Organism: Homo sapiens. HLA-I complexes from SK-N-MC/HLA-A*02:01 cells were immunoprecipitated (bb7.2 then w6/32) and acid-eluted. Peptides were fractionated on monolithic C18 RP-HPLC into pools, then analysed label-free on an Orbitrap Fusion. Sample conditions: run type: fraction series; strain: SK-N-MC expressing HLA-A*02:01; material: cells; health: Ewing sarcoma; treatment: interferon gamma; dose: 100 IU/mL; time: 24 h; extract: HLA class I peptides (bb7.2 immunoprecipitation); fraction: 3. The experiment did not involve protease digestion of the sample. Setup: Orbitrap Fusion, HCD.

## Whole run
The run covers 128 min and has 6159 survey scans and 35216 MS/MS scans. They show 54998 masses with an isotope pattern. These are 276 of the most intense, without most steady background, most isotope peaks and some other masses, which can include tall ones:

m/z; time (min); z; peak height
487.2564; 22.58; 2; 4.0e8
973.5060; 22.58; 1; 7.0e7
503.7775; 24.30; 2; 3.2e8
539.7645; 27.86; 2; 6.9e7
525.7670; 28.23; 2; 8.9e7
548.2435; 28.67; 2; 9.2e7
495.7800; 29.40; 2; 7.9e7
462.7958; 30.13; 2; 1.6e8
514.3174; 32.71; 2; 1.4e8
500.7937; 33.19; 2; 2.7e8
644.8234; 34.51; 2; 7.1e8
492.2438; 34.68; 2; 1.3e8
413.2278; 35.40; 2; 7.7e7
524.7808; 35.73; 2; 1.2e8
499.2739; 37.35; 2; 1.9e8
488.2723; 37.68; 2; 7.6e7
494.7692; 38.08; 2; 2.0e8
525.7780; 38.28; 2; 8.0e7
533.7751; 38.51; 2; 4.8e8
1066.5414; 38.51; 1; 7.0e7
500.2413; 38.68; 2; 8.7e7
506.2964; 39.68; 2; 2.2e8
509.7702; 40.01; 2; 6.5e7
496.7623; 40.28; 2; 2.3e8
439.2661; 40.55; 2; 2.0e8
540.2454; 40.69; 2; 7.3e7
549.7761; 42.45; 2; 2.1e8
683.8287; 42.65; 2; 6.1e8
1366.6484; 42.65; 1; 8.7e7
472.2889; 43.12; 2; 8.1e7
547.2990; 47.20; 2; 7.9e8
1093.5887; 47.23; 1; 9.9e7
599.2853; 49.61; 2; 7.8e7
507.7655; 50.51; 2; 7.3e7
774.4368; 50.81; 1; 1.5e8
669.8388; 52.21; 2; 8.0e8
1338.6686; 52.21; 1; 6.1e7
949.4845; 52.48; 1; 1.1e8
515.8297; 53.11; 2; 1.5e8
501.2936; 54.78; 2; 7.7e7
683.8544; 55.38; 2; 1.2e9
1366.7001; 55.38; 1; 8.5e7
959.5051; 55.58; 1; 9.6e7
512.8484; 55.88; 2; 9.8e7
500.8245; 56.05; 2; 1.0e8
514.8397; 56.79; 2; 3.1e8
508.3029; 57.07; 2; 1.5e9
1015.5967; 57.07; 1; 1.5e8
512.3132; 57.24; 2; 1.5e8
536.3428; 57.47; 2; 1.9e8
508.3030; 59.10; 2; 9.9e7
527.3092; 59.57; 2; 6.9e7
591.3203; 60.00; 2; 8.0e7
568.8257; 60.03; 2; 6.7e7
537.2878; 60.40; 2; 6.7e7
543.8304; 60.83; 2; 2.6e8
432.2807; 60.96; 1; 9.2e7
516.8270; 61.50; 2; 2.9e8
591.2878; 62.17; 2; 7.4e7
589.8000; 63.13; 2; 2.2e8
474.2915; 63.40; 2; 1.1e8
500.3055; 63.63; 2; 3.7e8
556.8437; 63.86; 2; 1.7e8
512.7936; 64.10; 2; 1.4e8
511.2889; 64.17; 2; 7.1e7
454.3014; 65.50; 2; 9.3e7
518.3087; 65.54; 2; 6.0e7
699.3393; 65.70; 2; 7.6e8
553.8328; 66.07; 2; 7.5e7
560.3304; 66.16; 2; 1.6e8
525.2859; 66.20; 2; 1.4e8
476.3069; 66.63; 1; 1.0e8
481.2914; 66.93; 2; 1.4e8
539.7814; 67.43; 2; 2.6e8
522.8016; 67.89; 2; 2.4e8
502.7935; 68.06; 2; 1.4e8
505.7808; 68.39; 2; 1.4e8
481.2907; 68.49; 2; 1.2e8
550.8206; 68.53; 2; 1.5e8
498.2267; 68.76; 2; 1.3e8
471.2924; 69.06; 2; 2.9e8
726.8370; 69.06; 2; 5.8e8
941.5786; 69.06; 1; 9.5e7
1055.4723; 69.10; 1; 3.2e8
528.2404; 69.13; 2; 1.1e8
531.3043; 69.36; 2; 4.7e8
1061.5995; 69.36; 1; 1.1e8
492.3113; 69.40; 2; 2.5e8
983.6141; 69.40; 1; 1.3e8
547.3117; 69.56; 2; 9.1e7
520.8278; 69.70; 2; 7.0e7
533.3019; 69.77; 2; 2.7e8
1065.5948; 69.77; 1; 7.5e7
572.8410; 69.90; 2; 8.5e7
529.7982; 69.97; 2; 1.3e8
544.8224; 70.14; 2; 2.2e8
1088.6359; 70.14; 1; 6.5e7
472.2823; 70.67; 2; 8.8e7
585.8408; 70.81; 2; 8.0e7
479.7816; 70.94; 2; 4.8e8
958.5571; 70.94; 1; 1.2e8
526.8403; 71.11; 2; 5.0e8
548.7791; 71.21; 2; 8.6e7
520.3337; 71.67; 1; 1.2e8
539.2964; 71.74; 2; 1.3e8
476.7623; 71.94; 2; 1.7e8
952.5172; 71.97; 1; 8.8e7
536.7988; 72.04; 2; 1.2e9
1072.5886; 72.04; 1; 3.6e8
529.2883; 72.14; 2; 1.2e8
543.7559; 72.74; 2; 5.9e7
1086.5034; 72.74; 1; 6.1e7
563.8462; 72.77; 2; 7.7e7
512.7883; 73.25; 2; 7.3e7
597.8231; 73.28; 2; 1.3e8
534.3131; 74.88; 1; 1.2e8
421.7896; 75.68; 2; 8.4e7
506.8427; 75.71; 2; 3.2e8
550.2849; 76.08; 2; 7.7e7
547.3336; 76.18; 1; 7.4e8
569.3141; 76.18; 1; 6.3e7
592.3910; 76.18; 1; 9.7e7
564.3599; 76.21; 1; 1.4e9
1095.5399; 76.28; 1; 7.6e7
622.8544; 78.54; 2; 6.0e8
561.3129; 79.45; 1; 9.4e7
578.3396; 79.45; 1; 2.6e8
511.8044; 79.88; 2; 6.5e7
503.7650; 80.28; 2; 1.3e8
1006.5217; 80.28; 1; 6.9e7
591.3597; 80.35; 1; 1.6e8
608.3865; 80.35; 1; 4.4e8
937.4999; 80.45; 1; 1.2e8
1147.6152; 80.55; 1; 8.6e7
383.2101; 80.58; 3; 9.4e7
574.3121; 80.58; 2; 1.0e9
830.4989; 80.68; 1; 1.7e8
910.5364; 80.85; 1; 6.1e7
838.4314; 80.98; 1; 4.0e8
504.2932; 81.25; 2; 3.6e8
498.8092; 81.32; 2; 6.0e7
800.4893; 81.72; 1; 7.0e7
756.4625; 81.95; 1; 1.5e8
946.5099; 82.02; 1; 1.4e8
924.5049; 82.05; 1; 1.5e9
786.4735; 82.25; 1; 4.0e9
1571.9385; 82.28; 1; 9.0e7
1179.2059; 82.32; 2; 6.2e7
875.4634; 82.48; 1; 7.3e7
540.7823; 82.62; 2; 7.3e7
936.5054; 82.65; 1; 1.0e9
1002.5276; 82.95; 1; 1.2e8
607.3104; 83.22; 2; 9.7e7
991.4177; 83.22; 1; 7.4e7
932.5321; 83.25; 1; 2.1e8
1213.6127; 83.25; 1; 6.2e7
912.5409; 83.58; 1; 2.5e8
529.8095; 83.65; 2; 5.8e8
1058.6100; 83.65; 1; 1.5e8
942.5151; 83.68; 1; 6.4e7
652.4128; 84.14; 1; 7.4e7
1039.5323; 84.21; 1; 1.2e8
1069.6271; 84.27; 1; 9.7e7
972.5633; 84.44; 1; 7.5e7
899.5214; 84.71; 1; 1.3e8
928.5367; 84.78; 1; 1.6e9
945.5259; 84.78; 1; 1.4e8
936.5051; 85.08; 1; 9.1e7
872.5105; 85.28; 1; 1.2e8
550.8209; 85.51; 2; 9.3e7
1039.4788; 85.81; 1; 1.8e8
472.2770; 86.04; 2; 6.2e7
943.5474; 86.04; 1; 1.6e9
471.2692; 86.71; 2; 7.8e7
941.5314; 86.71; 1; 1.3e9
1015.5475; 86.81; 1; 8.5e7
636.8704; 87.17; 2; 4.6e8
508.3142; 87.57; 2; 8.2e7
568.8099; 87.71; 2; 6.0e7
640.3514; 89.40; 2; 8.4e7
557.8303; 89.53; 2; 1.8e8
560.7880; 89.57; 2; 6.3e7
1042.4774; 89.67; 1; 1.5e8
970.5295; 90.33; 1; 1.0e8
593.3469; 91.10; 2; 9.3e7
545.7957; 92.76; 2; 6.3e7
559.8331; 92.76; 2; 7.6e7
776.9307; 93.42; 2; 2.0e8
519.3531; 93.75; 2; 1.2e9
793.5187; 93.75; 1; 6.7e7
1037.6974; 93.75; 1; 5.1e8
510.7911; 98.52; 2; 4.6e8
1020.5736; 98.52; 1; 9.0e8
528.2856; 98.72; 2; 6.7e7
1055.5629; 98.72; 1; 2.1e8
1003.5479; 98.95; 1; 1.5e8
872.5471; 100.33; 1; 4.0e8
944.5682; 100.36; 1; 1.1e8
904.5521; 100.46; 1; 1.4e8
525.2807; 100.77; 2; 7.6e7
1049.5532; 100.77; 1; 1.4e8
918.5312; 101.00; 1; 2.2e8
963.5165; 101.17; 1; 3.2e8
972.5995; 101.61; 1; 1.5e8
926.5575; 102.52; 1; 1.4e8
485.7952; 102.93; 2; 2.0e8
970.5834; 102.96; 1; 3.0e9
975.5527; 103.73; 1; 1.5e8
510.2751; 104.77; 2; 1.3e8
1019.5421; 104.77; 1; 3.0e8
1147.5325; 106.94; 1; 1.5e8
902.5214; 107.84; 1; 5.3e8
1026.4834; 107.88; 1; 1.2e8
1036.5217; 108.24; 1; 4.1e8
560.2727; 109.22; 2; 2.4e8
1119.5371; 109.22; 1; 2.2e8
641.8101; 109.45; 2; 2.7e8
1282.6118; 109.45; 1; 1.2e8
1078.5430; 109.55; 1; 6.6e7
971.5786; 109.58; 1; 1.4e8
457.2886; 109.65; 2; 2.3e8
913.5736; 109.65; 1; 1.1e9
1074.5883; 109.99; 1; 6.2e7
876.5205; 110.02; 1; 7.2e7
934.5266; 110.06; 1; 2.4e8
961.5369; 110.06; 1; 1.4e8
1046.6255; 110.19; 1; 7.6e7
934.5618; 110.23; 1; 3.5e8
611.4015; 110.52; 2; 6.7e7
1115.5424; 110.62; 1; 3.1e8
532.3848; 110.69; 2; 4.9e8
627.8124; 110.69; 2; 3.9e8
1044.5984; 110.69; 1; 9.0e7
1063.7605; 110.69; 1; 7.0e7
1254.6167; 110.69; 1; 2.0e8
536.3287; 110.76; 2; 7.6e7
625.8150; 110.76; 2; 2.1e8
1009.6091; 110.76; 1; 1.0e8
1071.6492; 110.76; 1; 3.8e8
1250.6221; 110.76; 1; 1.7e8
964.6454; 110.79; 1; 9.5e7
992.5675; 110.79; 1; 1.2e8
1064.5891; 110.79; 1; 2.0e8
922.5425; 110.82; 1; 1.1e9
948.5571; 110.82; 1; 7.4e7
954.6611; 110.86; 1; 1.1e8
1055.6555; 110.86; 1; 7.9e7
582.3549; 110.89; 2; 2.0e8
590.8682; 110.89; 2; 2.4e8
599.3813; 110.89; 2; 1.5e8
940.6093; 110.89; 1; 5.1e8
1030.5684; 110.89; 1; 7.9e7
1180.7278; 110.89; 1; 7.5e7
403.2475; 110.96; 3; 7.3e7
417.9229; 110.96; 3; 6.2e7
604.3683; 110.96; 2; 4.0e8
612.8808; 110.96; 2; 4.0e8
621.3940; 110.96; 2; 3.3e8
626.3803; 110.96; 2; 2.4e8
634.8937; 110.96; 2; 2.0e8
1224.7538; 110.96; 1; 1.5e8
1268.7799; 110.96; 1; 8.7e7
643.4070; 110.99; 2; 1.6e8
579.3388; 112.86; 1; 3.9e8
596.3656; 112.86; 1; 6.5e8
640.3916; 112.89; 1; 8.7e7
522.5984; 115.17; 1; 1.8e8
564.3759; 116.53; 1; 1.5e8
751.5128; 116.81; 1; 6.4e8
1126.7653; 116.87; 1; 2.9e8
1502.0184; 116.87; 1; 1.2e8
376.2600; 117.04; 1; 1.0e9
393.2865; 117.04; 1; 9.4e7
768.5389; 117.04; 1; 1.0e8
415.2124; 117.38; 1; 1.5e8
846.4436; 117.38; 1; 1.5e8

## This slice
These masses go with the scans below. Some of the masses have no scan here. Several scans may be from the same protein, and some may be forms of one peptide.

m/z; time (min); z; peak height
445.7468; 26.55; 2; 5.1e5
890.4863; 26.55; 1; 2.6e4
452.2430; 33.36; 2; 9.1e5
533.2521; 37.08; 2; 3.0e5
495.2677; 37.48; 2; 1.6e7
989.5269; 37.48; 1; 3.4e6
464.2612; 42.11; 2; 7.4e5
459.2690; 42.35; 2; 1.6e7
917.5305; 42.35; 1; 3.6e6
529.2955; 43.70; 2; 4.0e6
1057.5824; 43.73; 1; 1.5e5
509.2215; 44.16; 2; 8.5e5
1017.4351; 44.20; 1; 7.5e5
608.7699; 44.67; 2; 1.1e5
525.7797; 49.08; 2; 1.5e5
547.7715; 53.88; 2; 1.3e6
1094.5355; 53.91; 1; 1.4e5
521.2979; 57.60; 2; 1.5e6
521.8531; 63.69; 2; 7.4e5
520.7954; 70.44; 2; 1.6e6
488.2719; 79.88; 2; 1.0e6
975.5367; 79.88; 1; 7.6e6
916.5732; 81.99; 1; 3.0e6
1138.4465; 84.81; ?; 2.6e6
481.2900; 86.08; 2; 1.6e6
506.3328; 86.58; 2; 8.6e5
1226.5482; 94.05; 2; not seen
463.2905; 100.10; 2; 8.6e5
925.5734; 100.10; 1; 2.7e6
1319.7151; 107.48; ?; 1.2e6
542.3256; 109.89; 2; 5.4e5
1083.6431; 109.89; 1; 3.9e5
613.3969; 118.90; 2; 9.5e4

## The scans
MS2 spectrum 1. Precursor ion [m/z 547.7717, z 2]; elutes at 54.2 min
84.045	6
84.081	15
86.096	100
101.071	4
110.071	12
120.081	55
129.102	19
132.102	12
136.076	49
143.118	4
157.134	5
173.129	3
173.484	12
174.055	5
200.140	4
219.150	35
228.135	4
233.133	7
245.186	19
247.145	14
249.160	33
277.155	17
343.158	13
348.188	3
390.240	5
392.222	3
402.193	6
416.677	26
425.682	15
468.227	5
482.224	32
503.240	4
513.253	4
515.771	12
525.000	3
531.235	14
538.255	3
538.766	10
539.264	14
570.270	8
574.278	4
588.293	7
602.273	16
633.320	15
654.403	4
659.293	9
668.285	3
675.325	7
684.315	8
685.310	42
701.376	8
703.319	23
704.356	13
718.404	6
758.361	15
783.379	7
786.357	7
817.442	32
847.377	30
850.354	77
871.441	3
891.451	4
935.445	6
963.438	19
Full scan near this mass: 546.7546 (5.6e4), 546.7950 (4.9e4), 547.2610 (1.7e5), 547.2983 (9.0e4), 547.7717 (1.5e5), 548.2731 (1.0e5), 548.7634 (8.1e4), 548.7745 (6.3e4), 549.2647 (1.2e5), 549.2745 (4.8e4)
Marked peaks: y1 +L = 132.102 | y2 +L = 245.186 | y3 +M(ox) = 392.222 | b3 +RMN = 402.193 | b4 +E = 531.235 | b5 +A = 602.273 | b6 +T = 703.319 | b7 +M(ox) = 850.354 | b7++ = 425.682 | b8 +L = 963.438 | b8++ = 482.224 | b6-H2O = 685.310 | b6-H2O++ = 343.158 | b7-CH4SO = 786.357 | b7-H2O++ = 416.677 | a4 = 503.240 | a5 = 574.278 | a6 = 675.325 | a8 = 935.445 | p-CH4SO++ = 515.771 | p-H2O++ = 538.766 | imm E-H2O = 84.045 | imm L/I = 86.096
Putative IDs:
1) RMNEATM(ox)LL [confident]
Protein: Rho GTPase-activating protein 28 (ARHGAP28, Q9P2N2)

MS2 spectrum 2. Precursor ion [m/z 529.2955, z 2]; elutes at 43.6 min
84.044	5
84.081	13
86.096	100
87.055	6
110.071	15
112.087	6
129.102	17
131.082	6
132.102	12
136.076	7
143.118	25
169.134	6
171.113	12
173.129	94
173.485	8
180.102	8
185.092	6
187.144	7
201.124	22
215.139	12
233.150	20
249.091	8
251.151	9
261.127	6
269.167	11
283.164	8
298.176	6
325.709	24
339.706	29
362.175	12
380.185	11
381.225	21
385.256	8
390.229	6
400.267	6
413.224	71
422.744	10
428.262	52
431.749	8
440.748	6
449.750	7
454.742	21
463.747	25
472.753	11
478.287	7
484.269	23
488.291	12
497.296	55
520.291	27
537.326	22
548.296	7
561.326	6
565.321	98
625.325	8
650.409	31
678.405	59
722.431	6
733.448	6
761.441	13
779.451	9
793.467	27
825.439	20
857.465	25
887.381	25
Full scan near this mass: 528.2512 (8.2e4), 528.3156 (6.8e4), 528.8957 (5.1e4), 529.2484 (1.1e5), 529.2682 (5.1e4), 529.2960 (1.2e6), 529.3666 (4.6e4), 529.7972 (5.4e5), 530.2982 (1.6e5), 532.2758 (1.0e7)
Marked peaks: y1 +L = 132.102 | y2 +T = 233.150 | y3 +M(ox) = 380.185 | y7 = 857.465 | b2 +SL = 201.124 | b4 +AR = 428.262 | b5 +H = 565.321 | b5++ = 283.164 | b6 +L = 678.405 | b6++ = 339.706 | b7 +M(ox) = 825.439 | b7++ = 413.224 | b8++ +T = 463.747 | y2-H2O = 215.139 | y3-H2O = 362.175 | y6-CH4SO = 722.431 | y7-CH4SO = 793.467 | b5-NH3 = 548.296 | b7-CH4SO = 761.441 | b8-H2O++ = 454.742 | a2 = 173.129 | a4 = 400.267 | a5 = 537.326 | a6 = 650.409 | p-CH4SO++ = 497.296 | p-H2O++ = 520.291 | int M(ox)T = 249.091 | int HL = 251.151 | int LM(ox) = 261.127 | int LARH = 478.287 | imm L/I = 86.096 | imm H = 110.071 | imm R-NH3 = 112.087
Putative IDs:
1) SLARHLM(ox)TL [confident]
Protein: Adenylosuccinate lyase (ADSL, P30566)

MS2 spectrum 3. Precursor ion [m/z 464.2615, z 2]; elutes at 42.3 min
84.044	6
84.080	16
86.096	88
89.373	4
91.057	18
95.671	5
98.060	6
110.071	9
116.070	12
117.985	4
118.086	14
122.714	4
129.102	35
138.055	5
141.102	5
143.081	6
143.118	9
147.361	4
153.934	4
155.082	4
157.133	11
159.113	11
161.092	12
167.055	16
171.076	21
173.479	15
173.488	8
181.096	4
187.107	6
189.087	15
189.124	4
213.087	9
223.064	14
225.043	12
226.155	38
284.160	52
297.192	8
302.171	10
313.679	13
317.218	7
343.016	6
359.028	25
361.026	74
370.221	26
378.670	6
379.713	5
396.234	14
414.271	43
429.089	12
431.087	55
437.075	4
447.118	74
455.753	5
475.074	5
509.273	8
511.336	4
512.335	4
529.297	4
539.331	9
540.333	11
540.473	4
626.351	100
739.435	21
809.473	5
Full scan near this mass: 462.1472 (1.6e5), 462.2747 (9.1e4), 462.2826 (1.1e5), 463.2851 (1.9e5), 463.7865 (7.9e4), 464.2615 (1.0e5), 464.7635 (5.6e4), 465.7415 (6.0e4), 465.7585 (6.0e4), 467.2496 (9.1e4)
Marked peaks: y1 +V = 118.086 | y2 +A = 189.124 | y3 +K = 317.218 | y4 +P = 414.271 | y5 +D = 529.297 | y6 +P = 626.351 | y6++ = 313.679 | y7 +L = 739.435 | y7++ = 370.221 | b2 +ST = 189.087 | b3 +L = 302.171 | b2-H2O = 171.076 | b3-H2O = 284.160 | a2 = 161.092 | int PD = 213.087 | int PK = 226.155 | int PKA = 297.192 | int PDPKA = 509.273 | imm K-NH3 = 84.080 | imm L/I = 86.096
Putative IDs:
1) STLPDPKAV [confident]
Protein: Ubiquitin carboxyl-terminal hydrolase 34 (USP34, Q70CQ2)

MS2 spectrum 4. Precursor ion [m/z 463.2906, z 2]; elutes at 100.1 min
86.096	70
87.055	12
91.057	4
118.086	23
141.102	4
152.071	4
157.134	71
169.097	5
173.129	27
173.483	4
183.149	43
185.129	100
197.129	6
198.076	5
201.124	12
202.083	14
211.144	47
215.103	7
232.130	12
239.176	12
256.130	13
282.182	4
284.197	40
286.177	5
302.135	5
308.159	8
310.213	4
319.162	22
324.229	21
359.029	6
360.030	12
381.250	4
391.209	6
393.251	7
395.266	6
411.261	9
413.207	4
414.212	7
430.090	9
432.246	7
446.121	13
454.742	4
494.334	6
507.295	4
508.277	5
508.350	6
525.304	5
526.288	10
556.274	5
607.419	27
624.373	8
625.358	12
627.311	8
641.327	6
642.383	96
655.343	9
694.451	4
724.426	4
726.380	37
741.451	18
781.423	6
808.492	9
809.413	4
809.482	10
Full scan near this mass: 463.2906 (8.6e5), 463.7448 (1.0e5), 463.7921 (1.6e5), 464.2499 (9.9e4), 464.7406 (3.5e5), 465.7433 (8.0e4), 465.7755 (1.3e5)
Marked peaks: y1 +V = 118.086 | y2 +N = 232.130 | y3 +S = 319.162 | y4 +L = 432.246 | y6 +PL = 642.383 | y7 +V = 741.451 | b2 +AL = 185.129 | b3 +V = 284.197 | b4 +P = 381.250 | b5 +L = 494.334 | b6 +L = 607.419 | b7 +S = 694.451 | b8 +N = 808.492 | y2-NH3 = 215.103 | y3-NH3 = 302.135 | y6-H2O = 624.373 | y6-NH3 = 625.358 | y7-NH3 = 724.426 | a2 = 157.134 | int LS-CO = 173.129 | int PL-CO = 183.149 | int VP = 197.129 | int LS = 201.124 | int SN = 202.083 | int PL = 211.144 | int LVP = 310.213 | int PLL = 324.229 | int PLLS = 411.261 | int PLLSN = 525.304 | imm L/I = 86.096 | imm N = 87.055
Putative IDs:
1) ALVPLLSNV [confident]
Protein: Serine/threonine-protein phosphatase 6 regulatory ankyrin repeat subunit A (ANKRD28, O15084)

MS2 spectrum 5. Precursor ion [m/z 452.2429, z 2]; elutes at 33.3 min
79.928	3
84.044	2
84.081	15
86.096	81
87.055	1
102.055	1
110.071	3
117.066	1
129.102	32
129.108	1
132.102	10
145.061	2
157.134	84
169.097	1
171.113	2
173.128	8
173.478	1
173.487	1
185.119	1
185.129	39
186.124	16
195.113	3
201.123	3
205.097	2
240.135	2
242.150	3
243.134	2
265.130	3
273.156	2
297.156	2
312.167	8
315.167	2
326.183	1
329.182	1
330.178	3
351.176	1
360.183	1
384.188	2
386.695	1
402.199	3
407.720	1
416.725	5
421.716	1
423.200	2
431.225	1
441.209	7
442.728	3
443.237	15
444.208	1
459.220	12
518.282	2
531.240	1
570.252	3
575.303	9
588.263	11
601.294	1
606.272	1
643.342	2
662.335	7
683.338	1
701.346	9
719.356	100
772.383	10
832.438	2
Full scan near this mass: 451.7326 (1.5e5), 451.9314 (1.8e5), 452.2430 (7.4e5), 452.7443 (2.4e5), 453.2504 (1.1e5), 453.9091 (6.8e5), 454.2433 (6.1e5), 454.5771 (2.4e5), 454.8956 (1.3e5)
Marked peaks: y1 +L = 132.102 | y4 +KEE = 518.282 | y5 +G = 575.303 | y6 +S = 662.335 | y7 +G = 719.356 | y7++ = 360.183 | y8 +L = 832.438 | y8++ = 416.725 | b2 +AL = 185.129 | b3 +G = 242.150 | b4 +S = 329.182 | b7 +GKE = 643.342 | b8 +E = 772.383 | b8++ = 386.695 | y2-H2O = 243.134 | y7-H2O = 701.346 | y7-H2O++ = 351.176 | y8-H2O++ = 407.720 | a2 = 157.134 | p-H2O++ = 443.237 | int GS-CO = 117.066 | int GS = 145.061 | int LG = 171.113 | int GK = 186.124 | int SGK = 273.156 | int GKE-H2O = 297.156 | int GKE = 315.167 | int GSGK = 330.178 | int SGKE = 402.199 | int GKEE = 444.208 | imm E-H2O = 84.044 | imm K-NH3 = 84.081 | imm L/I = 86.096 | imm E = 102.055
Putative IDs:
1) ALGSGKEEL [confident]
Protein: Pseudouridylate synthase RPUSD4, mitochondrial (RPUSD4, Q96CM3)

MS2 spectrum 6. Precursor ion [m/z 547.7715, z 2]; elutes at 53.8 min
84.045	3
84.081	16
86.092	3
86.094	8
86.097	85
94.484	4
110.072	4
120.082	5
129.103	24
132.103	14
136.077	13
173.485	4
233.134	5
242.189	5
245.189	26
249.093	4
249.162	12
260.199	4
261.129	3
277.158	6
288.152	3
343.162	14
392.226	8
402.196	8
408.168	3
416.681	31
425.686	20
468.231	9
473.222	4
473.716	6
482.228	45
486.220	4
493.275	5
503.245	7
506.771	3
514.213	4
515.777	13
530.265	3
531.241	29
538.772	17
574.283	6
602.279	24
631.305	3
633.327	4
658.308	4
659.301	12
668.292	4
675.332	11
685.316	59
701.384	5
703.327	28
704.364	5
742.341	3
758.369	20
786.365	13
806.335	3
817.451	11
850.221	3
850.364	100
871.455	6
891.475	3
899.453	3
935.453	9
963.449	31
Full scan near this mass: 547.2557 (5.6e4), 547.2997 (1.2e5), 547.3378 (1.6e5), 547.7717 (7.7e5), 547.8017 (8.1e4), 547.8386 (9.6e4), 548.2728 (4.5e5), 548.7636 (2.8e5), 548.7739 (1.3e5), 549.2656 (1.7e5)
Same precursor as scan 1 and at about the same time. The peaks in common include that scan's b6, b7, b7++, b8, b8++, y1, y2 and y3.
Marked peaks: y1 +L = 132.103 | y2 +L = 245.189 | y3 +M(ox) = 392.226 | y4 +T = 493.275 | b2 +RM = 288.152 | b3 +N = 402.196 | b4 +E = 531.241 | b5 +A = 602.279 | b6 +T = 703.327 | b7 +M(ox) = 850.364 | b7++ = 425.686 | b8 +L = 963.449 | b8++ = 482.228 | b4-NH3 = 514.213 | b6-H2O = 685.316 | b6-H2O++ = 343.162 | b7-CH4SO = 786.365 | b7-H2O++ = 416.681 | b8-CH4SO = 899.453 | b8-H2O++ = 473.222 | b8-NH3++ = 473.716 | a4 = 503.245 | a5 = 574.283 | a6 = 675.332 | a8 = 935.453 | p-CH4SO++ = 515.777 | p-H2O++ = 538.772 | int M(ox)L-CO = 233.134 | int TM(ox) = 249.093 | int M(ox)L = 261.129 | imm E-H2O = 84.045 | imm L/I = 86.097
Putative IDs:
1) RMNEATM(ox)LL [confident]
Protein: Rho GTPase-activating protein 28 (ARHGAP28, Q9P2N2)

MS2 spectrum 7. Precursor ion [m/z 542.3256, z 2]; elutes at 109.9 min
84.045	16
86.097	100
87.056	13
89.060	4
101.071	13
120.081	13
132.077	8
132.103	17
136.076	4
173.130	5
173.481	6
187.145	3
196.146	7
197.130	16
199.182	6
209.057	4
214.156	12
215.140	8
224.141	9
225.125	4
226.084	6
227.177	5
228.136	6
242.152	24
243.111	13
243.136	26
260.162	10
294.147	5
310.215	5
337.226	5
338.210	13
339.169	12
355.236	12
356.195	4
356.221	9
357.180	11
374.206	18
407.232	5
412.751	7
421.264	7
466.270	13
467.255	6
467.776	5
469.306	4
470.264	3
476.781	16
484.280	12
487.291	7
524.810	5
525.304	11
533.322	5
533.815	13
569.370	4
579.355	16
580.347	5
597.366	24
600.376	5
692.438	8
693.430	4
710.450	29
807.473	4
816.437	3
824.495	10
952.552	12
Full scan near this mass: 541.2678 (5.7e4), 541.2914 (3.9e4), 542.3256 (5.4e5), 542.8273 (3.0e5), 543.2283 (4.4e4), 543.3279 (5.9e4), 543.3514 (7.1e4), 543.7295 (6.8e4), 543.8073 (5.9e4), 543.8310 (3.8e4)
Marked peaks: y1 +L = 132.103 | y2 +Q = 260.162 | y3 +N = 374.206 | y4 +L = 487.291 | y5 +L = 600.376 | b2 +QL = 242.152 | b3 +L = 355.236 | b4 +E = 484.280 | b5 +L = 597.366 | b6 +L = 710.450 | b7 +N = 824.495 | b8 +Q = 952.552 | y2-NH3 = 243.136 | y3-H2O = 356.195 | y3-NH3 = 357.180 | y4-NH3 = 470.264 | b2-H2O = 224.141 | b2-NH3 = 225.125 | b3-H2O = 337.226 | b3-NH3 = 338.210 | b4-H2O = 466.270 | b4-NH3 = 467.255 | b5-H2O = 579.355 | b6-H2O = 692.438 | b6-NH3 = 693.430 | b7-NH3 = 807.473 | a1 = 101.071 | a2 = 214.156 | a5 = 569.370 | p-H2O++ = 533.322 | p-NH3++ = 533.815 | int LL-CO = 199.182 | int LL = 227.177 | int LN = 228.136 | int NQ = 243.111 | int LLE = 356.221 | int LLEL = 469.306 | imm E-H2O = 84.045 | imm L/I = 86.097 | imm N = 87.056
Putative IDs:
1) QLLELLNQL [confident]
Protein: Hepatocyte growth factor-regulated tyrosine kinase substrate (HGS, O14964)

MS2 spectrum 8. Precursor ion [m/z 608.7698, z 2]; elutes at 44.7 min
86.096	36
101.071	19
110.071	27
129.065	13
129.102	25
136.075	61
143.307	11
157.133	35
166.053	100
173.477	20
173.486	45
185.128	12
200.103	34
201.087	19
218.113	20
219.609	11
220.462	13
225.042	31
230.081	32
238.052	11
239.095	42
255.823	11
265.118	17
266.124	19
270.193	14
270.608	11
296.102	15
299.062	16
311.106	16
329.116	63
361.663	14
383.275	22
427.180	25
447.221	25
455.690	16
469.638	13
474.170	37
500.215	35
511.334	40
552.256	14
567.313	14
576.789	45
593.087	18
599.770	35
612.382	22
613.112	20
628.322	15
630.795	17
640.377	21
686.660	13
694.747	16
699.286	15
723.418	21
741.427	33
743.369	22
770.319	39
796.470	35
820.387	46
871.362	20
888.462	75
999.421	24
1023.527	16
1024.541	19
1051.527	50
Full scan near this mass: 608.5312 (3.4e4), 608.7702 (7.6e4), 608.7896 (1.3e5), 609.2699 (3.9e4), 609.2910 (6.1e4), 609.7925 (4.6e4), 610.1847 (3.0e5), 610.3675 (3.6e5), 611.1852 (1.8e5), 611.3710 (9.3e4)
Marked peaks: y2 +QA = 218.113 | y5 +TGA = 447.221 | y9 = 743.369 | b2 +YM(ox) = 311.106 | b3 +Y = 474.170 | b6 +PAG = 699.286 | b7 +A = 770.319 | b8 +T = 871.362 | b10 +GA = 999.421 | y2-H2O = 200.103 | y2-NH3 = 201.087 | p-H2O++ = 599.770 | imm Q = 101.071 | imm Y = 136.075
Putative IDs:
1) YM(ox)YPAGATGAQA [confident]
Protein: Hepatocyte growth factor-regulated tyrosine kinase substrate (HGS, O14964)

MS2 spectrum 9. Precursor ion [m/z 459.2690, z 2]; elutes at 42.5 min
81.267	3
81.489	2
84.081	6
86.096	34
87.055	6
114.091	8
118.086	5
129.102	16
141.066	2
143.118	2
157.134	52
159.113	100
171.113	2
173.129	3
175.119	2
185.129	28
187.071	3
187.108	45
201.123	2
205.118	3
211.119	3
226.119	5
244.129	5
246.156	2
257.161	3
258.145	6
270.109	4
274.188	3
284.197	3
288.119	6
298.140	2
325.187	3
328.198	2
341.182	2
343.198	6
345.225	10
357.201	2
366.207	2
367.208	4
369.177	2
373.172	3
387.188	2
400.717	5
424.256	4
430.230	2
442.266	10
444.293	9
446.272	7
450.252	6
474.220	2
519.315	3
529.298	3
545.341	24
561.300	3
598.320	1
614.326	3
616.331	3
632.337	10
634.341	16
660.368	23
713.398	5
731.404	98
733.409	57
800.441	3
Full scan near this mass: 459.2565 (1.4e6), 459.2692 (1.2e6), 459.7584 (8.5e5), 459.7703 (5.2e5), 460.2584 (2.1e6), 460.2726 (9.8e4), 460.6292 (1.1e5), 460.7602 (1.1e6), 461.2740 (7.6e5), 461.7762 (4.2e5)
Marked peaks: y1 +V = 118.086 | y2 +S = 205.118 | y5 +KVS = 519.315 | y6 +D = 634.341 | y7 +V = 733.409 | y7++ = 367.208 | b2 +AI = 185.129 | b3 +V = 284.197 | y2-H2O = 187.108 | y6-H2O = 616.331 | a2 = 157.134 | int VDK = 343.198 | int DKVS = 430.230 | int VDKV = 442.266 | imm K-NH3 = 84.081 | imm L/I = 86.096
Putative IDs:
1) AIVDKVSSV [confident]
Protein: Coatomer subunit gamma-2 (COPG2, Q9UBF2)
Apparently also in the isolation window: SVADTVARV/2 at m/z 459.26, with b3 = 258.145 | y2 = 274.188 | y3 = 345.225 | b4 = 373.172 | y4 = 444.293 | b5 = 474.220 | y5 = 545.341 | y6 = 660.368 | y7 = 731.404

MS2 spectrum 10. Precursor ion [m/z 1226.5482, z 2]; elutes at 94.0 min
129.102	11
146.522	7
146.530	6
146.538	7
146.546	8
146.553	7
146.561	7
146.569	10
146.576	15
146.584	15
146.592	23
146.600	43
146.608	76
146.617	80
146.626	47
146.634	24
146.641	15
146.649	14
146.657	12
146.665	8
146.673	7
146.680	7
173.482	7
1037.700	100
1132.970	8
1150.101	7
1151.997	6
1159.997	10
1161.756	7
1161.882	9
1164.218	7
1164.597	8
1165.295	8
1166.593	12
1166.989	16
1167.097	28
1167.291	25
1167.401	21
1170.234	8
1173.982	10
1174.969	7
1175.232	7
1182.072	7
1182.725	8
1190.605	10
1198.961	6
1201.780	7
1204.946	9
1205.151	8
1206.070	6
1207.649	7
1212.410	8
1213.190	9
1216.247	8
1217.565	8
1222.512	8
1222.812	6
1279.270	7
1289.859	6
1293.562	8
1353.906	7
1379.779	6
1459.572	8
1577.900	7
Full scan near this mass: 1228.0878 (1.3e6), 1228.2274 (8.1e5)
Marked peaks: no assignments
Putative IDs: no confident match

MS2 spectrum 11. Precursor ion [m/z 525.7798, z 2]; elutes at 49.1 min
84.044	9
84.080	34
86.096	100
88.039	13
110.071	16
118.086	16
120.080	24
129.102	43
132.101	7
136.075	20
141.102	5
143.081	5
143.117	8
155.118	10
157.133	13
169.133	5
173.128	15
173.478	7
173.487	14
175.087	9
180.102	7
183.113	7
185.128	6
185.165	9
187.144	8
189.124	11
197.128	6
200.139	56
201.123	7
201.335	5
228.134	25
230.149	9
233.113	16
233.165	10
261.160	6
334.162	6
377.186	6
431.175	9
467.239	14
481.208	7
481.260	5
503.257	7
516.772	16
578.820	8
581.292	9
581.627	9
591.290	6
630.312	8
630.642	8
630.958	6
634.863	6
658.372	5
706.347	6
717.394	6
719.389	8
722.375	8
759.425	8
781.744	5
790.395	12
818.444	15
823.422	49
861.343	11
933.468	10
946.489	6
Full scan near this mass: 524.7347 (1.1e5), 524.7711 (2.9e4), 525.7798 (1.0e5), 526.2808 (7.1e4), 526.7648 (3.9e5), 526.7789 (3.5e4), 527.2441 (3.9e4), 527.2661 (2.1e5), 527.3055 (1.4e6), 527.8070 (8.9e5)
Marked peaks: y1 +V = 118.086 | y2 +D = 233.113 | y3 +T = 334.162 | y6 +KM(ox)L = 722.375 | y7 +T = 823.422 | b2 +NI = 228.134 | b6 = 717.394 | b7 +T = 818.444 | b8 +D = 933.468 | b8++ = 467.239 | y6-CH4SO = 658.372 | y7-CH4SO = 759.425 | a2 = 200.139 | p-H2O++ = 516.772 | int TK = 230.149 | int TKM(ox) = 377.186 | imm K-NH3 = 84.080 | imm L/I = 86.096 | imm D = 88.039
Putative IDs:
1) NITKM(ox)LTDV [confident]
Protein: Potassium voltage-gated channel subfamily A member 2 (KCNA2, P16389)

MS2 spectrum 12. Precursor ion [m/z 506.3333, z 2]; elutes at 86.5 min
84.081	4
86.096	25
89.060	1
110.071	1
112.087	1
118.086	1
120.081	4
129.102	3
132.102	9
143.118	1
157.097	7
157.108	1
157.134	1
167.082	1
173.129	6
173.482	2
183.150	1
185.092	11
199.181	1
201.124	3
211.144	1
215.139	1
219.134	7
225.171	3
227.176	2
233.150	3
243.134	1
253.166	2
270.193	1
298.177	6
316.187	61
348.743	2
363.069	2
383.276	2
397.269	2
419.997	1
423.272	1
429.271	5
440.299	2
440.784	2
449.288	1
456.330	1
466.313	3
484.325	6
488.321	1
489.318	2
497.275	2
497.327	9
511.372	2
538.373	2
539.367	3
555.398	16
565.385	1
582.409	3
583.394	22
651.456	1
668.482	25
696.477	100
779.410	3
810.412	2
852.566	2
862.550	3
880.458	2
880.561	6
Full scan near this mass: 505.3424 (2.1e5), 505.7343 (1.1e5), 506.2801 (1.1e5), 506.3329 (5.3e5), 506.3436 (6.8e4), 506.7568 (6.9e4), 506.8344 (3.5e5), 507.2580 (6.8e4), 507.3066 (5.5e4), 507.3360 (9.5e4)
Marked peaks: y1 +L = 132.102 | y2 +S = 219.134 | y3 +P = 316.187 | y4 +L = 429.271 | b2 +RL = 270.193 | b3 +L = 383.276 | b4 +T = 484.325 | b5 +V = 583.394 | b6 +L = 696.477 | b6++ = 348.743 | b7++ +P = 397.269 | b8 +S = 880.561 | b8++ = 440.784 | y2-H2O = 201.124 | y3-H2O = 298.177 | b2-NH3 = 253.166 | b4-H2O = 466.313 | b5-H2O = 565.385 | b8-H2O = 862.550 | a4 = 456.330 | a5 = 555.398 | a6 = 668.482 | a8 = 852.566 | p-H2O++ = 497.327 | int PS-CO = 157.097 | int PS-H2O = 167.082 | int LP-CO = 183.150 | int PS = 185.092 | int LL-CO = 199.181 | int LP = 211.144 | int LT = 215.139 | int LL = 227.176 | imm L/I = 86.096 | imm R-NH3 = 112.087
Putative IDs:
1) RLLTVLPSL [confident]
Protein: Coiled-coil alpha-helical rod protein 1 (CCHCR1, Q8TD31)

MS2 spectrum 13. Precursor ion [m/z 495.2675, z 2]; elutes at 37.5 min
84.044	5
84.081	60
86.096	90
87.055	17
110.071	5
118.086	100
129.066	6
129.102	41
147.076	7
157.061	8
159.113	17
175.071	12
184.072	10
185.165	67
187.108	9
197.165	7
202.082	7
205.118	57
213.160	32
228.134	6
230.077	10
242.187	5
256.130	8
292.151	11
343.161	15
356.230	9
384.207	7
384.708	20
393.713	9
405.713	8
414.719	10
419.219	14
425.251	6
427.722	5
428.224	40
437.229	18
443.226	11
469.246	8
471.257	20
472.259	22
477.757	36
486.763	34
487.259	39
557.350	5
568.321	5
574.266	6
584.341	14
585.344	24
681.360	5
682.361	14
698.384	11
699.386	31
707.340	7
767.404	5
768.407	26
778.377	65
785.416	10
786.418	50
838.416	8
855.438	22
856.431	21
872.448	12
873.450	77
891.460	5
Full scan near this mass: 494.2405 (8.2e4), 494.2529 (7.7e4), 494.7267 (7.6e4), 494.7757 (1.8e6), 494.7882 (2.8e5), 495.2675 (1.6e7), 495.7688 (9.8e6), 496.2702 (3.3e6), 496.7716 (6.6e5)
Marked peaks: y1 +V = 118.086 | y2 +S = 205.118 | y3 +S = 292.151 | b2 +KL = 242.187 | b3 +N = 356.230 | b4 +D = 471.257 | b5 +L = 584.341 | b6 +N = 698.384 | b7 +S = 785.416 | b8 +S = 872.448 | y2-H2O = 187.108 | b6-NH3 = 681.360 | b7-H2O = 767.404 | b7-H2O++ = 384.207 | b8-H2O++ = 427.722 | int LND = 343.161 | imm K-NH3 = 84.081 | imm L/I = 86.096 | imm N = 87.055
Putative IDs:
1) KLNDLNSSV [confident]
Protein: Mitogen-activated protein kinase 6 (MAPK6, Q16659)
Apparently also in the isolation window: VIADKQMSV/2 at m/z 495.77, with b2 = 213.160 | y6 = 707.340 | y7 = 778.377 | b7 = 786.418 | b8 = 873.450 | y8 = 891.460

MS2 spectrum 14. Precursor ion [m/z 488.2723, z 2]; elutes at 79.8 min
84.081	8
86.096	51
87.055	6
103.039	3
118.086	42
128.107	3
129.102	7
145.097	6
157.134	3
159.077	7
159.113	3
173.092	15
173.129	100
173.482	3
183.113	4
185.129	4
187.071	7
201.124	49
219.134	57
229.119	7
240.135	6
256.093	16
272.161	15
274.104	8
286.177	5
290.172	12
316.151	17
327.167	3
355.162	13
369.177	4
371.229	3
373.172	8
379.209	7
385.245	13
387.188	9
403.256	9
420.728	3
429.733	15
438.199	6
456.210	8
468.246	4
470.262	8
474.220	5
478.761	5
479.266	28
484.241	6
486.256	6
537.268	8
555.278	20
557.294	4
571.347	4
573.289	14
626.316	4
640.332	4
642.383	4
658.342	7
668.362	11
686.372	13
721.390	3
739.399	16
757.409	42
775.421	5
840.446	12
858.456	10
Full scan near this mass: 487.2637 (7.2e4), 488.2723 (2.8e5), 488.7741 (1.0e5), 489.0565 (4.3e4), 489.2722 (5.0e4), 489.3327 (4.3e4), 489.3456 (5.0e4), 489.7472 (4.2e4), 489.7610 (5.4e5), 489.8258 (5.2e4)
Marked peaks: y1 +V = 118.086 | y2 +T = 219.134 | y3 +A = 290.172 | y4 +I = 403.256 | y8 = 775.421 | b2 +SL = 201.124 | b3 +D = 316.151 | b4 +A = 387.188 | b5 +S = 474.220 | b6 +V = 573.289 | b7 +I = 686.372 | b8 +A = 757.409 | b9 +T = 858.456 | y3-H2O = 272.161 | y4-H2O = 385.245 | y6-H2O = 571.347 | y7-H2O = 642.383 | b2-H2O = 183.113 | b4-H2O = 369.177 | b5-H2O = 456.210 | b6-H2O = 555.278 | b7-H2O = 668.362 | b8-H2O = 739.399 | b9-H2O = 840.446 | a2 = 173.129 | p-H2O++ = 479.266 | int AT-CO = 145.097 | int IA-CO = 157.134 | int AS = 159.077 | int AT = 173.092 | int IA = 185.129 | int DA = 187.071 | int LD = 229.119 | int DAS-H2O = 256.093 | int DAS = 274.104 | int IAT = 286.177 | int ASVI = 371.229 | int DASV = 373.172 | imm L/I = 86.096
Putative IDs:
1) SLDASVIATV [confident]
Protein: Antiviral innate immune response receptor RIG-I (RIGI, O95786)

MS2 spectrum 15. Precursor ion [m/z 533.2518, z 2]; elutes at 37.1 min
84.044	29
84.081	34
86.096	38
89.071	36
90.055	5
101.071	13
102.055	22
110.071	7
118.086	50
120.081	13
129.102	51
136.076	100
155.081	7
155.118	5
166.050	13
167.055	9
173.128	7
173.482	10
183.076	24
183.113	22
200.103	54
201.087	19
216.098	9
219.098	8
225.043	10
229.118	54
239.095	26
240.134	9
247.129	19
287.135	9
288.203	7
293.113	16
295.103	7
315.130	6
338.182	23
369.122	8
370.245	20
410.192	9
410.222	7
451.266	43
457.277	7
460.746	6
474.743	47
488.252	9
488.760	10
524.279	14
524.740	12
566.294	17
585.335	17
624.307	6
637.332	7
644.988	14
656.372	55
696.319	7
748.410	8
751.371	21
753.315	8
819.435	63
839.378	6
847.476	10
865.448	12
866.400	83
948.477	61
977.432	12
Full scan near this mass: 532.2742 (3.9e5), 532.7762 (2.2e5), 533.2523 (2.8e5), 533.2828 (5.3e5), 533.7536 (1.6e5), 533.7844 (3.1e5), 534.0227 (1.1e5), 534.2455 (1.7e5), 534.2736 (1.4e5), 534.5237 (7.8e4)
Marked peaks: y2 +RL = 288.203 | y3 +Y = 451.266 | y4 +D = 566.294 | y5 +A = 637.332 | y6 +N = 751.371 | y7 +D = 866.400 | b2 +AQ = 200.103 | b3 +D = 315.130 | y8-NH3 = 977.432 | b2-NH3 = 183.076 | a3 = 287.135 | p-NH3++ = 524.740 | imm Q-NH3 = 84.044 | imm L/I = 86.096 | imm Q = 101.071 | imm Y = 136.076
Putative IDs:
1) AQDNADYRL [confident]
Protein: FIGNL1-interacting regulator of recombination and mitosis (FIRRM, Q9NSG2)
Apparently also in the isolation window: KQISQAYEV/2 at m/z 533.28, with y1 = 118.086 | y2 = 247.129 | b3 = 370.245 | y3 = 410.192 | b4 = 457.277 | b5 = 585.335 | b6 = 656.372 | y6 = 696.319 | b7 = 819.435 | b8 = 948.477

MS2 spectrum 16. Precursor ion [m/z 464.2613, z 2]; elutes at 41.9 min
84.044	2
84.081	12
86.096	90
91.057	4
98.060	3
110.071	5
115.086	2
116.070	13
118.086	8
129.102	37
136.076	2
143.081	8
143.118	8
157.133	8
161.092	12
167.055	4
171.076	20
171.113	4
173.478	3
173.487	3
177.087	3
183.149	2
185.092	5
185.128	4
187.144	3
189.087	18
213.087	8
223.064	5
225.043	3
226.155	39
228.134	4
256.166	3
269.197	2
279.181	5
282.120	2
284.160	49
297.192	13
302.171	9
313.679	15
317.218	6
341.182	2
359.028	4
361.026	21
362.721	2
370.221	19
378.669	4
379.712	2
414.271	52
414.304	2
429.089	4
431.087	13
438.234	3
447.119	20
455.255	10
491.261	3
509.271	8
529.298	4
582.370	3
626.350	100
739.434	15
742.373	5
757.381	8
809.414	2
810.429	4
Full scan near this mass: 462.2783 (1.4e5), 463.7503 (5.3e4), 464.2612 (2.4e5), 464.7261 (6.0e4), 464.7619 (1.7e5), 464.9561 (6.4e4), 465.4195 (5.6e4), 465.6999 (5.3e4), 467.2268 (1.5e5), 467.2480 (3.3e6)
The same precursor as scan 3 and at about the same time. Shared peaks include scan 3's y1, y3, y4, y5, y6, y6++, y7 and y7++.
Marked peaks: y1 +V = 118.086 | y3 +KA = 317.218 | y4 +P = 414.271 | y5 +D = 529.298 | y6 +P = 626.350 | y6++ = 313.679 | y7 +L = 739.434 | y7++ = 370.221 | b2 +ST = 189.087 | b3 +L = 302.171 | b8 = 810.429 | y2-H2O = 171.113 | b2-H2O = 171.076 | b3-H2O = 284.160 | a2 = 161.092 | p-H2O++ = 455.255 | int PD-CO = 185.092 | int PD = 213.087 | int PK = 226.155 | int PKA = 297.192 | int DPK = 341.182 | int PDPK = 438.234 | int PDPKA = 509.271 | imm K-NH3 = 84.081 | imm L/I = 86.096
Putative IDs:
1) STLPDPKAV [confident]
Protein: Ubiquitin carboxyl-terminal hydrolase 34 (USP34, Q70CQ2)

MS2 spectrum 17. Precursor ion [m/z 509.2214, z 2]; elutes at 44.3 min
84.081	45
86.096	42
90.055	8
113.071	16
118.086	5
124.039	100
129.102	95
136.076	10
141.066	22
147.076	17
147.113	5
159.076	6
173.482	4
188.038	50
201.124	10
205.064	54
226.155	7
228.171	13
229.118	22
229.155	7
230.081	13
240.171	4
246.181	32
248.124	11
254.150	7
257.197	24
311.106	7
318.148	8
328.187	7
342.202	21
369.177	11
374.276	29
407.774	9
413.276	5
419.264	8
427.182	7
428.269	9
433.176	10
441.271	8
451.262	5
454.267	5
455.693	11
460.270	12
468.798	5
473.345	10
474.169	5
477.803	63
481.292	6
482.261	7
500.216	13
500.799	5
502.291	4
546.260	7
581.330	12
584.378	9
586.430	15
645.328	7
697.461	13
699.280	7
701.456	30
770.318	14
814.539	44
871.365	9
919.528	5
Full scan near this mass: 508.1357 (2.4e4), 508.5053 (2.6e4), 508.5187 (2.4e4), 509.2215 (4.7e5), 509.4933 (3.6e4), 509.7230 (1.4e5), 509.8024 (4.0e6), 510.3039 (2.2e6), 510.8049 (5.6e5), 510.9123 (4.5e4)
Against scan 8, the neutral mass is about 199.10 Da lighter. Shared peaks include scan 8's b2, b3, b6, b7 and b8. Moved by the same mass: that scan's y5 to 248.124 (y3 here).
Marked peaks: y1 +A = 90.055 | y2 +G = 147.076 | y3 +T = 248.124 | b2 +YM(ox) = 311.106 | b3 +Y = 474.169 | b6 +PAG = 699.280 | b7 +A = 770.318 | b8 +T = 871.365 | p-H2O++ = 500.216 | imm Y = 136.076
Putative IDs:
1) YM(ox)YPAGATGA [probable]
Protein: Hepatocyte growth factor-regulated tyrosine kinase substrate (HGS, O14964)
Apparently also in the isolation window: GM(ox)LDLVKKV/2 at m/z 509.80, with y1 = 118.086 | b2 = 205.064 | y2 = 246.181 | b3 = 318.148 | y3 = 374.276 | b4 = 433.176 | y4 = 473.345 | b5 = 546.260 | y5 = 586.430 | b6 = 645.328 | y6 = 701.456 | y7 = 814.539

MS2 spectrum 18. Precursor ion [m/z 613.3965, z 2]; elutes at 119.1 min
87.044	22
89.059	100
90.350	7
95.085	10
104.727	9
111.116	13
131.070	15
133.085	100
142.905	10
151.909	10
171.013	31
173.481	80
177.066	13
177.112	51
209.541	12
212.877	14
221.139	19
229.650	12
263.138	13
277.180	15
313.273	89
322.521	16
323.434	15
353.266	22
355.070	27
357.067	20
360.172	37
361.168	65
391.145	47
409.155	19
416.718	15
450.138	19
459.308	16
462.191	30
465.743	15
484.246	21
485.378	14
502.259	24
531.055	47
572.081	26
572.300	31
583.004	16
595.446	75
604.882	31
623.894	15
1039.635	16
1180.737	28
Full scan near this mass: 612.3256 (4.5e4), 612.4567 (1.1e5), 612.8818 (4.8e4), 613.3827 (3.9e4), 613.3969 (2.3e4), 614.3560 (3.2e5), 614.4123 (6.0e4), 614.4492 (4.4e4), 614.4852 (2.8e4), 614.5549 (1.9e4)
Marked peaks: no assignments
Putative IDs: unassigned

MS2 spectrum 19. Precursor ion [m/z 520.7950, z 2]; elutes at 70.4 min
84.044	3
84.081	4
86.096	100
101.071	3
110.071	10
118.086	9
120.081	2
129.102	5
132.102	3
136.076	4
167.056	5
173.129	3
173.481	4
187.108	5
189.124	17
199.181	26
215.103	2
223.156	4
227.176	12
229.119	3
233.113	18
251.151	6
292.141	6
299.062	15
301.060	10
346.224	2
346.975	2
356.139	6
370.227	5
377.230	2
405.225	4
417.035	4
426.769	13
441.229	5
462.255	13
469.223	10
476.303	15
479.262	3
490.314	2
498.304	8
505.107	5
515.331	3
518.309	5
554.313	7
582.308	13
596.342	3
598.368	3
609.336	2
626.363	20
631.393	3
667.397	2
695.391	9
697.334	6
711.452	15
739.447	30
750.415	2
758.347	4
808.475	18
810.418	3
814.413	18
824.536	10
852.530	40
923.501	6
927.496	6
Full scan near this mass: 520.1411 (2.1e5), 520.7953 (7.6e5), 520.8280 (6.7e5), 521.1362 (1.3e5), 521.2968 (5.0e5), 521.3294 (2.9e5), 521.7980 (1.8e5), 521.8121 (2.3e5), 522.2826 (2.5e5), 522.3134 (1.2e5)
Marked peaks: y1 +V = 118.086 | y2 +D = 233.113 | y5 +HLI = 596.342 | y7 +AM(ox) = 814.413 | y8 +L = 927.496 | b2 +IL = 227.176 | b5 +AM(ox)H = 582.308 | b6 +L = 695.391 | b7 +I = 808.475 | b8 +D = 923.501 | b8++ = 462.255 | y2-H2O = 215.103 | y7-CH4SO = 750.415 | b5-CH4SO = 518.309 | b6-CH4SO = 631.393 | a2 = 199.181 | a5 = 554.313 | a6 = 667.397 | int HL-CO = 223.156 | int ID = 229.119 | int HL = 251.151 | int AM(ox)H = 356.139 | int LAM(ox)H = 469.223 | int HLID = 479.262 | imm L/I = 86.096 | imm H = 110.071
Putative IDs:
1) ILAM(ox)HLIDV [confident]
Protein: Intersectin-1 (ITSN1, Q15811)
Apparently also in the isolation window: RVLEQLIVA/2 at m/z 520.83, with y2 = 189.124 | b4 = 498.304 | b5 = 626.363 | b6 = 739.447 | b7 = 852.530

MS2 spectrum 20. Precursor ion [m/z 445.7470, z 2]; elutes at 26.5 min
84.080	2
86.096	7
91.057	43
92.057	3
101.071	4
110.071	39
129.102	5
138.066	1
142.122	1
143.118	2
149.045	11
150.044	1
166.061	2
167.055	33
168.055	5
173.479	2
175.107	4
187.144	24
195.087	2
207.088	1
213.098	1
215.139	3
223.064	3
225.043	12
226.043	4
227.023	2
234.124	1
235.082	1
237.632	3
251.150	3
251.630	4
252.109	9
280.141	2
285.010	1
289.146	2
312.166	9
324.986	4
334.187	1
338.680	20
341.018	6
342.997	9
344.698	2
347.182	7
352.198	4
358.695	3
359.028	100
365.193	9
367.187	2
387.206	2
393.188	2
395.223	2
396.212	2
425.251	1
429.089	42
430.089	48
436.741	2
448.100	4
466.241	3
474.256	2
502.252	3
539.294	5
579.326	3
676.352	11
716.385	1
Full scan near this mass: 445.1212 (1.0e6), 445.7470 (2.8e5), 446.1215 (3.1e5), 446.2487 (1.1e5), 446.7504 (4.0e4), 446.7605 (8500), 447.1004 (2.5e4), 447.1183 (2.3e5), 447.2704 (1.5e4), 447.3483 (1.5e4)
Marked peaks: y2 +GV = 175.107 | y3 +H = 312.166 | y4 +I = 425.251 | y5 +N = 539.294 | y6 +H = 676.352 | y6++ = 338.680 | y7++ +L = 395.223 | b2 +TL = 215.139 | b3 +H = 352.198 | b4 +N = 466.241 | b5 +I = 579.326 | b6 +H = 716.385 | b6++ = 358.695 | b7++ +G = 387.206 | b3-H2O = 334.187 | a2 = 187.144 | p-H2O++ = 436.741 | int LHN = 365.193 | int HNIH = 502.252 | imm L/I = 86.096 | imm H = 110.071
Putative IDs:
1) TLHNIHGV [confident]
Protein: Queuine tRNA-ribosyltransferase accessory subunit 2 (QTRT2, Q9H974)

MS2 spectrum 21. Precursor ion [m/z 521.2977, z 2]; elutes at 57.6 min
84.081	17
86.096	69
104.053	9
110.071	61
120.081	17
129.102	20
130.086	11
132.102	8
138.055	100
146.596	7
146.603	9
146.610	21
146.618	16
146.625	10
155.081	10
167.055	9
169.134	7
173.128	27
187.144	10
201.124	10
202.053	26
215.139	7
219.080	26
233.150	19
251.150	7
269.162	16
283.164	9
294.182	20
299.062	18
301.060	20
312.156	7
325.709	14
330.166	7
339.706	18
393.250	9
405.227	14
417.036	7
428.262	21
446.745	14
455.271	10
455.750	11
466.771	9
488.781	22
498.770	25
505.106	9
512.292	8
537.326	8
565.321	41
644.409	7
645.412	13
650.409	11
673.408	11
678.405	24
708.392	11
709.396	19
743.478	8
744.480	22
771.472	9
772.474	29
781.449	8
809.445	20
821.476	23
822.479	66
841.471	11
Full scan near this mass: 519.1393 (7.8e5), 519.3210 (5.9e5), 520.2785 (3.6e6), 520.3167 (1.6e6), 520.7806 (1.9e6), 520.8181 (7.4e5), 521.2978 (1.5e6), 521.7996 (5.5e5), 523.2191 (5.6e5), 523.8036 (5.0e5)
Relative to scan 2, the neutral mass is about 16.00 Da lighter. The peaks in common include scan 2's b2, b4, b5, b5++, b6, b6++, y1 and y2. Moved by the same mass, divided by the ion's charge: scan 2's b7 to 809.445, b7++ to 405.227, b8++ to 455.750, y7 to 841.471.
Marked peaks: y1 +L = 132.102 | y2 +T = 233.150 | y7 = 841.471 | b2 +SL = 201.124 | b4 +AR = 428.262 | b5 +H = 565.321 | b5++ = 283.164 | b6 +L = 678.405 | b6++ = 339.706 | b7 +M = 809.445 | b7++ = 405.227 | b8++ +T = 455.750 | y2-H2O = 215.139 | b8-H2O++ = 446.745 | a2 = 173.128 | a5 = 537.326 | a6 = 650.409 | a7 = 781.449 | p-H2O++ = 512.292 | imm L/I = 86.096 | imm M = 104.053 | imm H = 110.071
Putative IDs:
1) SLARHLMTL [confident]
Protein: Adenylosuccinate lyase (ADSL, P30566)

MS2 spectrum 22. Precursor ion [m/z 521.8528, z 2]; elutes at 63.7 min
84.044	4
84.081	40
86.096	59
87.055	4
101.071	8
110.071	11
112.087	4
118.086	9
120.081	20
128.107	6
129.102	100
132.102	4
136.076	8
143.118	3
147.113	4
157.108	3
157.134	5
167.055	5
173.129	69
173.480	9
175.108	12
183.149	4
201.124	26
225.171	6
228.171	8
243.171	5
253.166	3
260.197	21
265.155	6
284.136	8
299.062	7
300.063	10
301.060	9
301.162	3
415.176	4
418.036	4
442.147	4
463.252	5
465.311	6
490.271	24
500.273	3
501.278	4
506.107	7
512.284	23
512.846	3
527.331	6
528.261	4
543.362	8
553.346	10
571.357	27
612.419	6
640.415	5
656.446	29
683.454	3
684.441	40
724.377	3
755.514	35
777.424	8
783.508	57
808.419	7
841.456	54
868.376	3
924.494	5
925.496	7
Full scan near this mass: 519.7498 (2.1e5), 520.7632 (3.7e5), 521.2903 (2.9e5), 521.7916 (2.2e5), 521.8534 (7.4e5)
Marked peaks: y1 +L = 132.102 | y2 +K = 260.197 | b5 = 571.357 | b6 +I = 684.441 | b7 +V = 783.508 | y2-NH3 = 243.171 | b2-NH3 = 253.166 | b5-H2O = 553.346 | a5 = 543.362 | a6 = 656.446 | a7 = 755.514 | p-H2O++ = 512.846 | imm K-NH3 = 84.081 | imm L/I = 86.096 | imm R-NH3 = 112.087
Putative IDs:
1) RIISTIVKL [confident]
Protein: Putative ATP-dependent RNA helicase DHX57 (DHX57, Q6P158)
Apparently also in the isolation window: TVSGRIYFV/2 at m/z 521.29, with y1 = 118.086 | b2 = 201.124 | y2 = 265.155 | b5 = 501.278 | b7 = 777.424 | y7 = 841.456 | b8 = 924.494

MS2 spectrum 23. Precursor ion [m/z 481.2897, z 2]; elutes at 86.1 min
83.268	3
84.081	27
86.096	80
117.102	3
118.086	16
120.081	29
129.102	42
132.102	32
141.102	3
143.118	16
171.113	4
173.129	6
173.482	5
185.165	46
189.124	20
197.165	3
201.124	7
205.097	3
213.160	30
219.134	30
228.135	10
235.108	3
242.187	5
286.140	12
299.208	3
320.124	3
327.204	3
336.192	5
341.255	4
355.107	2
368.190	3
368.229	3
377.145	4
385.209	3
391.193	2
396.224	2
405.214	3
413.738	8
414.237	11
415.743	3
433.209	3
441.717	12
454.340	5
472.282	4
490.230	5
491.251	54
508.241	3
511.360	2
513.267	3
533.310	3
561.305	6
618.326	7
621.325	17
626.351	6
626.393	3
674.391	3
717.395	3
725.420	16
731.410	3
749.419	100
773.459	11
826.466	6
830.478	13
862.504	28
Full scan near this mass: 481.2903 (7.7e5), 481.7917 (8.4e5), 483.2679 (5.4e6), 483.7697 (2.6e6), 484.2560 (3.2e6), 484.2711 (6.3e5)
Marked peaks: y1 +L = 132.102 | y2 +G = 189.124 | y3 +F = 336.192 | y5 +GD = 508.241 | y6 +I = 621.325 | y7 +K = 749.419 | y8 +L = 862.504 | b2 +VL = 213.160 | b3 +K = 341.255 | b4 +I = 454.340 | b5 +G = 511.360 | b6 +D = 626.393 | b7 +F = 773.459 | b8 +G = 830.478 | b8++ = 415.743 | y2-H2O = 171.113 | y4-H2O = 433.209 | y5-H2O = 490.230 | y7-H2O = 731.410 | a2 = 185.165 | p-H2O++ = 472.282 | int FG = 205.097 | int LK = 242.187 | int IGD = 286.140 | int KIG = 299.208 | int GDF = 320.124 | int GDFG = 377.145 | int KIGD = 414.237 | imm K-NH3 = 84.081 | imm L/I = 86.096 | imm F = 120.081
Putative IDs:
1) VLKIGDFGL [probable]
Protein: Mitogen-activated protein kinase 6 (MAPK6, Q16659) (or a close relative)

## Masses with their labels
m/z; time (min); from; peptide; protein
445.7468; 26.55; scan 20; TLHNIHGV; QTRT2
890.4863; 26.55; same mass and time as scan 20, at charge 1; TLHNIHGV; QTRT2
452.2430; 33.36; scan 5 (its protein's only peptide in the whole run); ALGSGKEEL; RPUSD4 (rests on one peptide)
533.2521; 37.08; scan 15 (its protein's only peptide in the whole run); AQDNADYRL; FIRRM (rests on one peptide)
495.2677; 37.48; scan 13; KLNDLNSSV; MAPK6
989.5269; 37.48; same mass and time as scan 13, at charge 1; KLNDLNSSV; MAPK6
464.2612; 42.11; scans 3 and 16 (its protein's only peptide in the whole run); STLPDPKAV; USP34 (rests on one peptide)
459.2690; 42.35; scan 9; AIVDKVSSV; COPG2
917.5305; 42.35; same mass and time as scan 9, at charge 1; AIVDKVSSV; COPG2
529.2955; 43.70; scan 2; SLARHLM(ox)TL; ADSL
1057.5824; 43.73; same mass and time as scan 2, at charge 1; SLARHLM(ox)TL; ADSL
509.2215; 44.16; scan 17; YM(ox)YPAGATGA; HGS
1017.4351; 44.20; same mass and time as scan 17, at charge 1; YM(ox)YPAGATGA; HGS
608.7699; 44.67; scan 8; YM(ox)YPAGATGAQA; HGS
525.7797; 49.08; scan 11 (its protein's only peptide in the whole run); NITKM(ox)LTDV; KCNA2 (rests on one peptide)
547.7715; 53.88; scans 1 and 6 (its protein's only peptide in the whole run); RMNEATM(ox)LL; ARHGAP28 (rests on one peptide)
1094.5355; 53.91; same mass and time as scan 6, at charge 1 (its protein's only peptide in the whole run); RMNEATM(ox)LL; ARHGAP28 (rests on one peptide)
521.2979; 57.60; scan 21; SLARHLMTL; ADSL
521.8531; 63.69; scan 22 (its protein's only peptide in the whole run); RIISTIVKL; DHX57 (rests on one peptide)
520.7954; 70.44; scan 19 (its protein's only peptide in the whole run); ILAM(ox)HLIDV; ITSN1 (rests on one peptide)
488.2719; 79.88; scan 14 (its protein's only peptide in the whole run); SLDASVIATV; RIGI (rests on one peptide)
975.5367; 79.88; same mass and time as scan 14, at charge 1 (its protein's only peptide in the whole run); SLDASVIATV; RIGI (rests on one peptide)
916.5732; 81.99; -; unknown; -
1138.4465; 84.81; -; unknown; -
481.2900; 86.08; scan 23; VLKIGDFGL; MAPK6 (or a close relative)
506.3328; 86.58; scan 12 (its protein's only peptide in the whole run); RLLTVLPSL; CCHCR1 (rests on one peptide)
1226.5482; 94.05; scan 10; unknown; -
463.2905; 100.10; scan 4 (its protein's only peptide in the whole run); ALVPLLSNV; ANKRD28 (rests on one peptide)
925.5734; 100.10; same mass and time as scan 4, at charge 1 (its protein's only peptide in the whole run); ALVPLLSNV; ANKRD28 (rests on one peptide)
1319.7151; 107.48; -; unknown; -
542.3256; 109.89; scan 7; QLLELLNQL; HGS
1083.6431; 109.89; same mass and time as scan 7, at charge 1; QLLELLNQL; HGS
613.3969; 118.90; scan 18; unknown; -

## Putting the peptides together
- Scans 7, 8 and 17: 3 peptides of Hepatocyte growth factor-regulated tyrosine kinase substrate (HGS, O14964). These scans cover residues 452-460 and 635-646 of its 777 residues.
- Scans 13 and 23: 2 peptides of Mitogen-activated protein kinase 6 (MAPK6, Q16659). These scans cover residues 166-174 and 549-557 of its 721 residues. 1 of the peptides could also come from a close relative.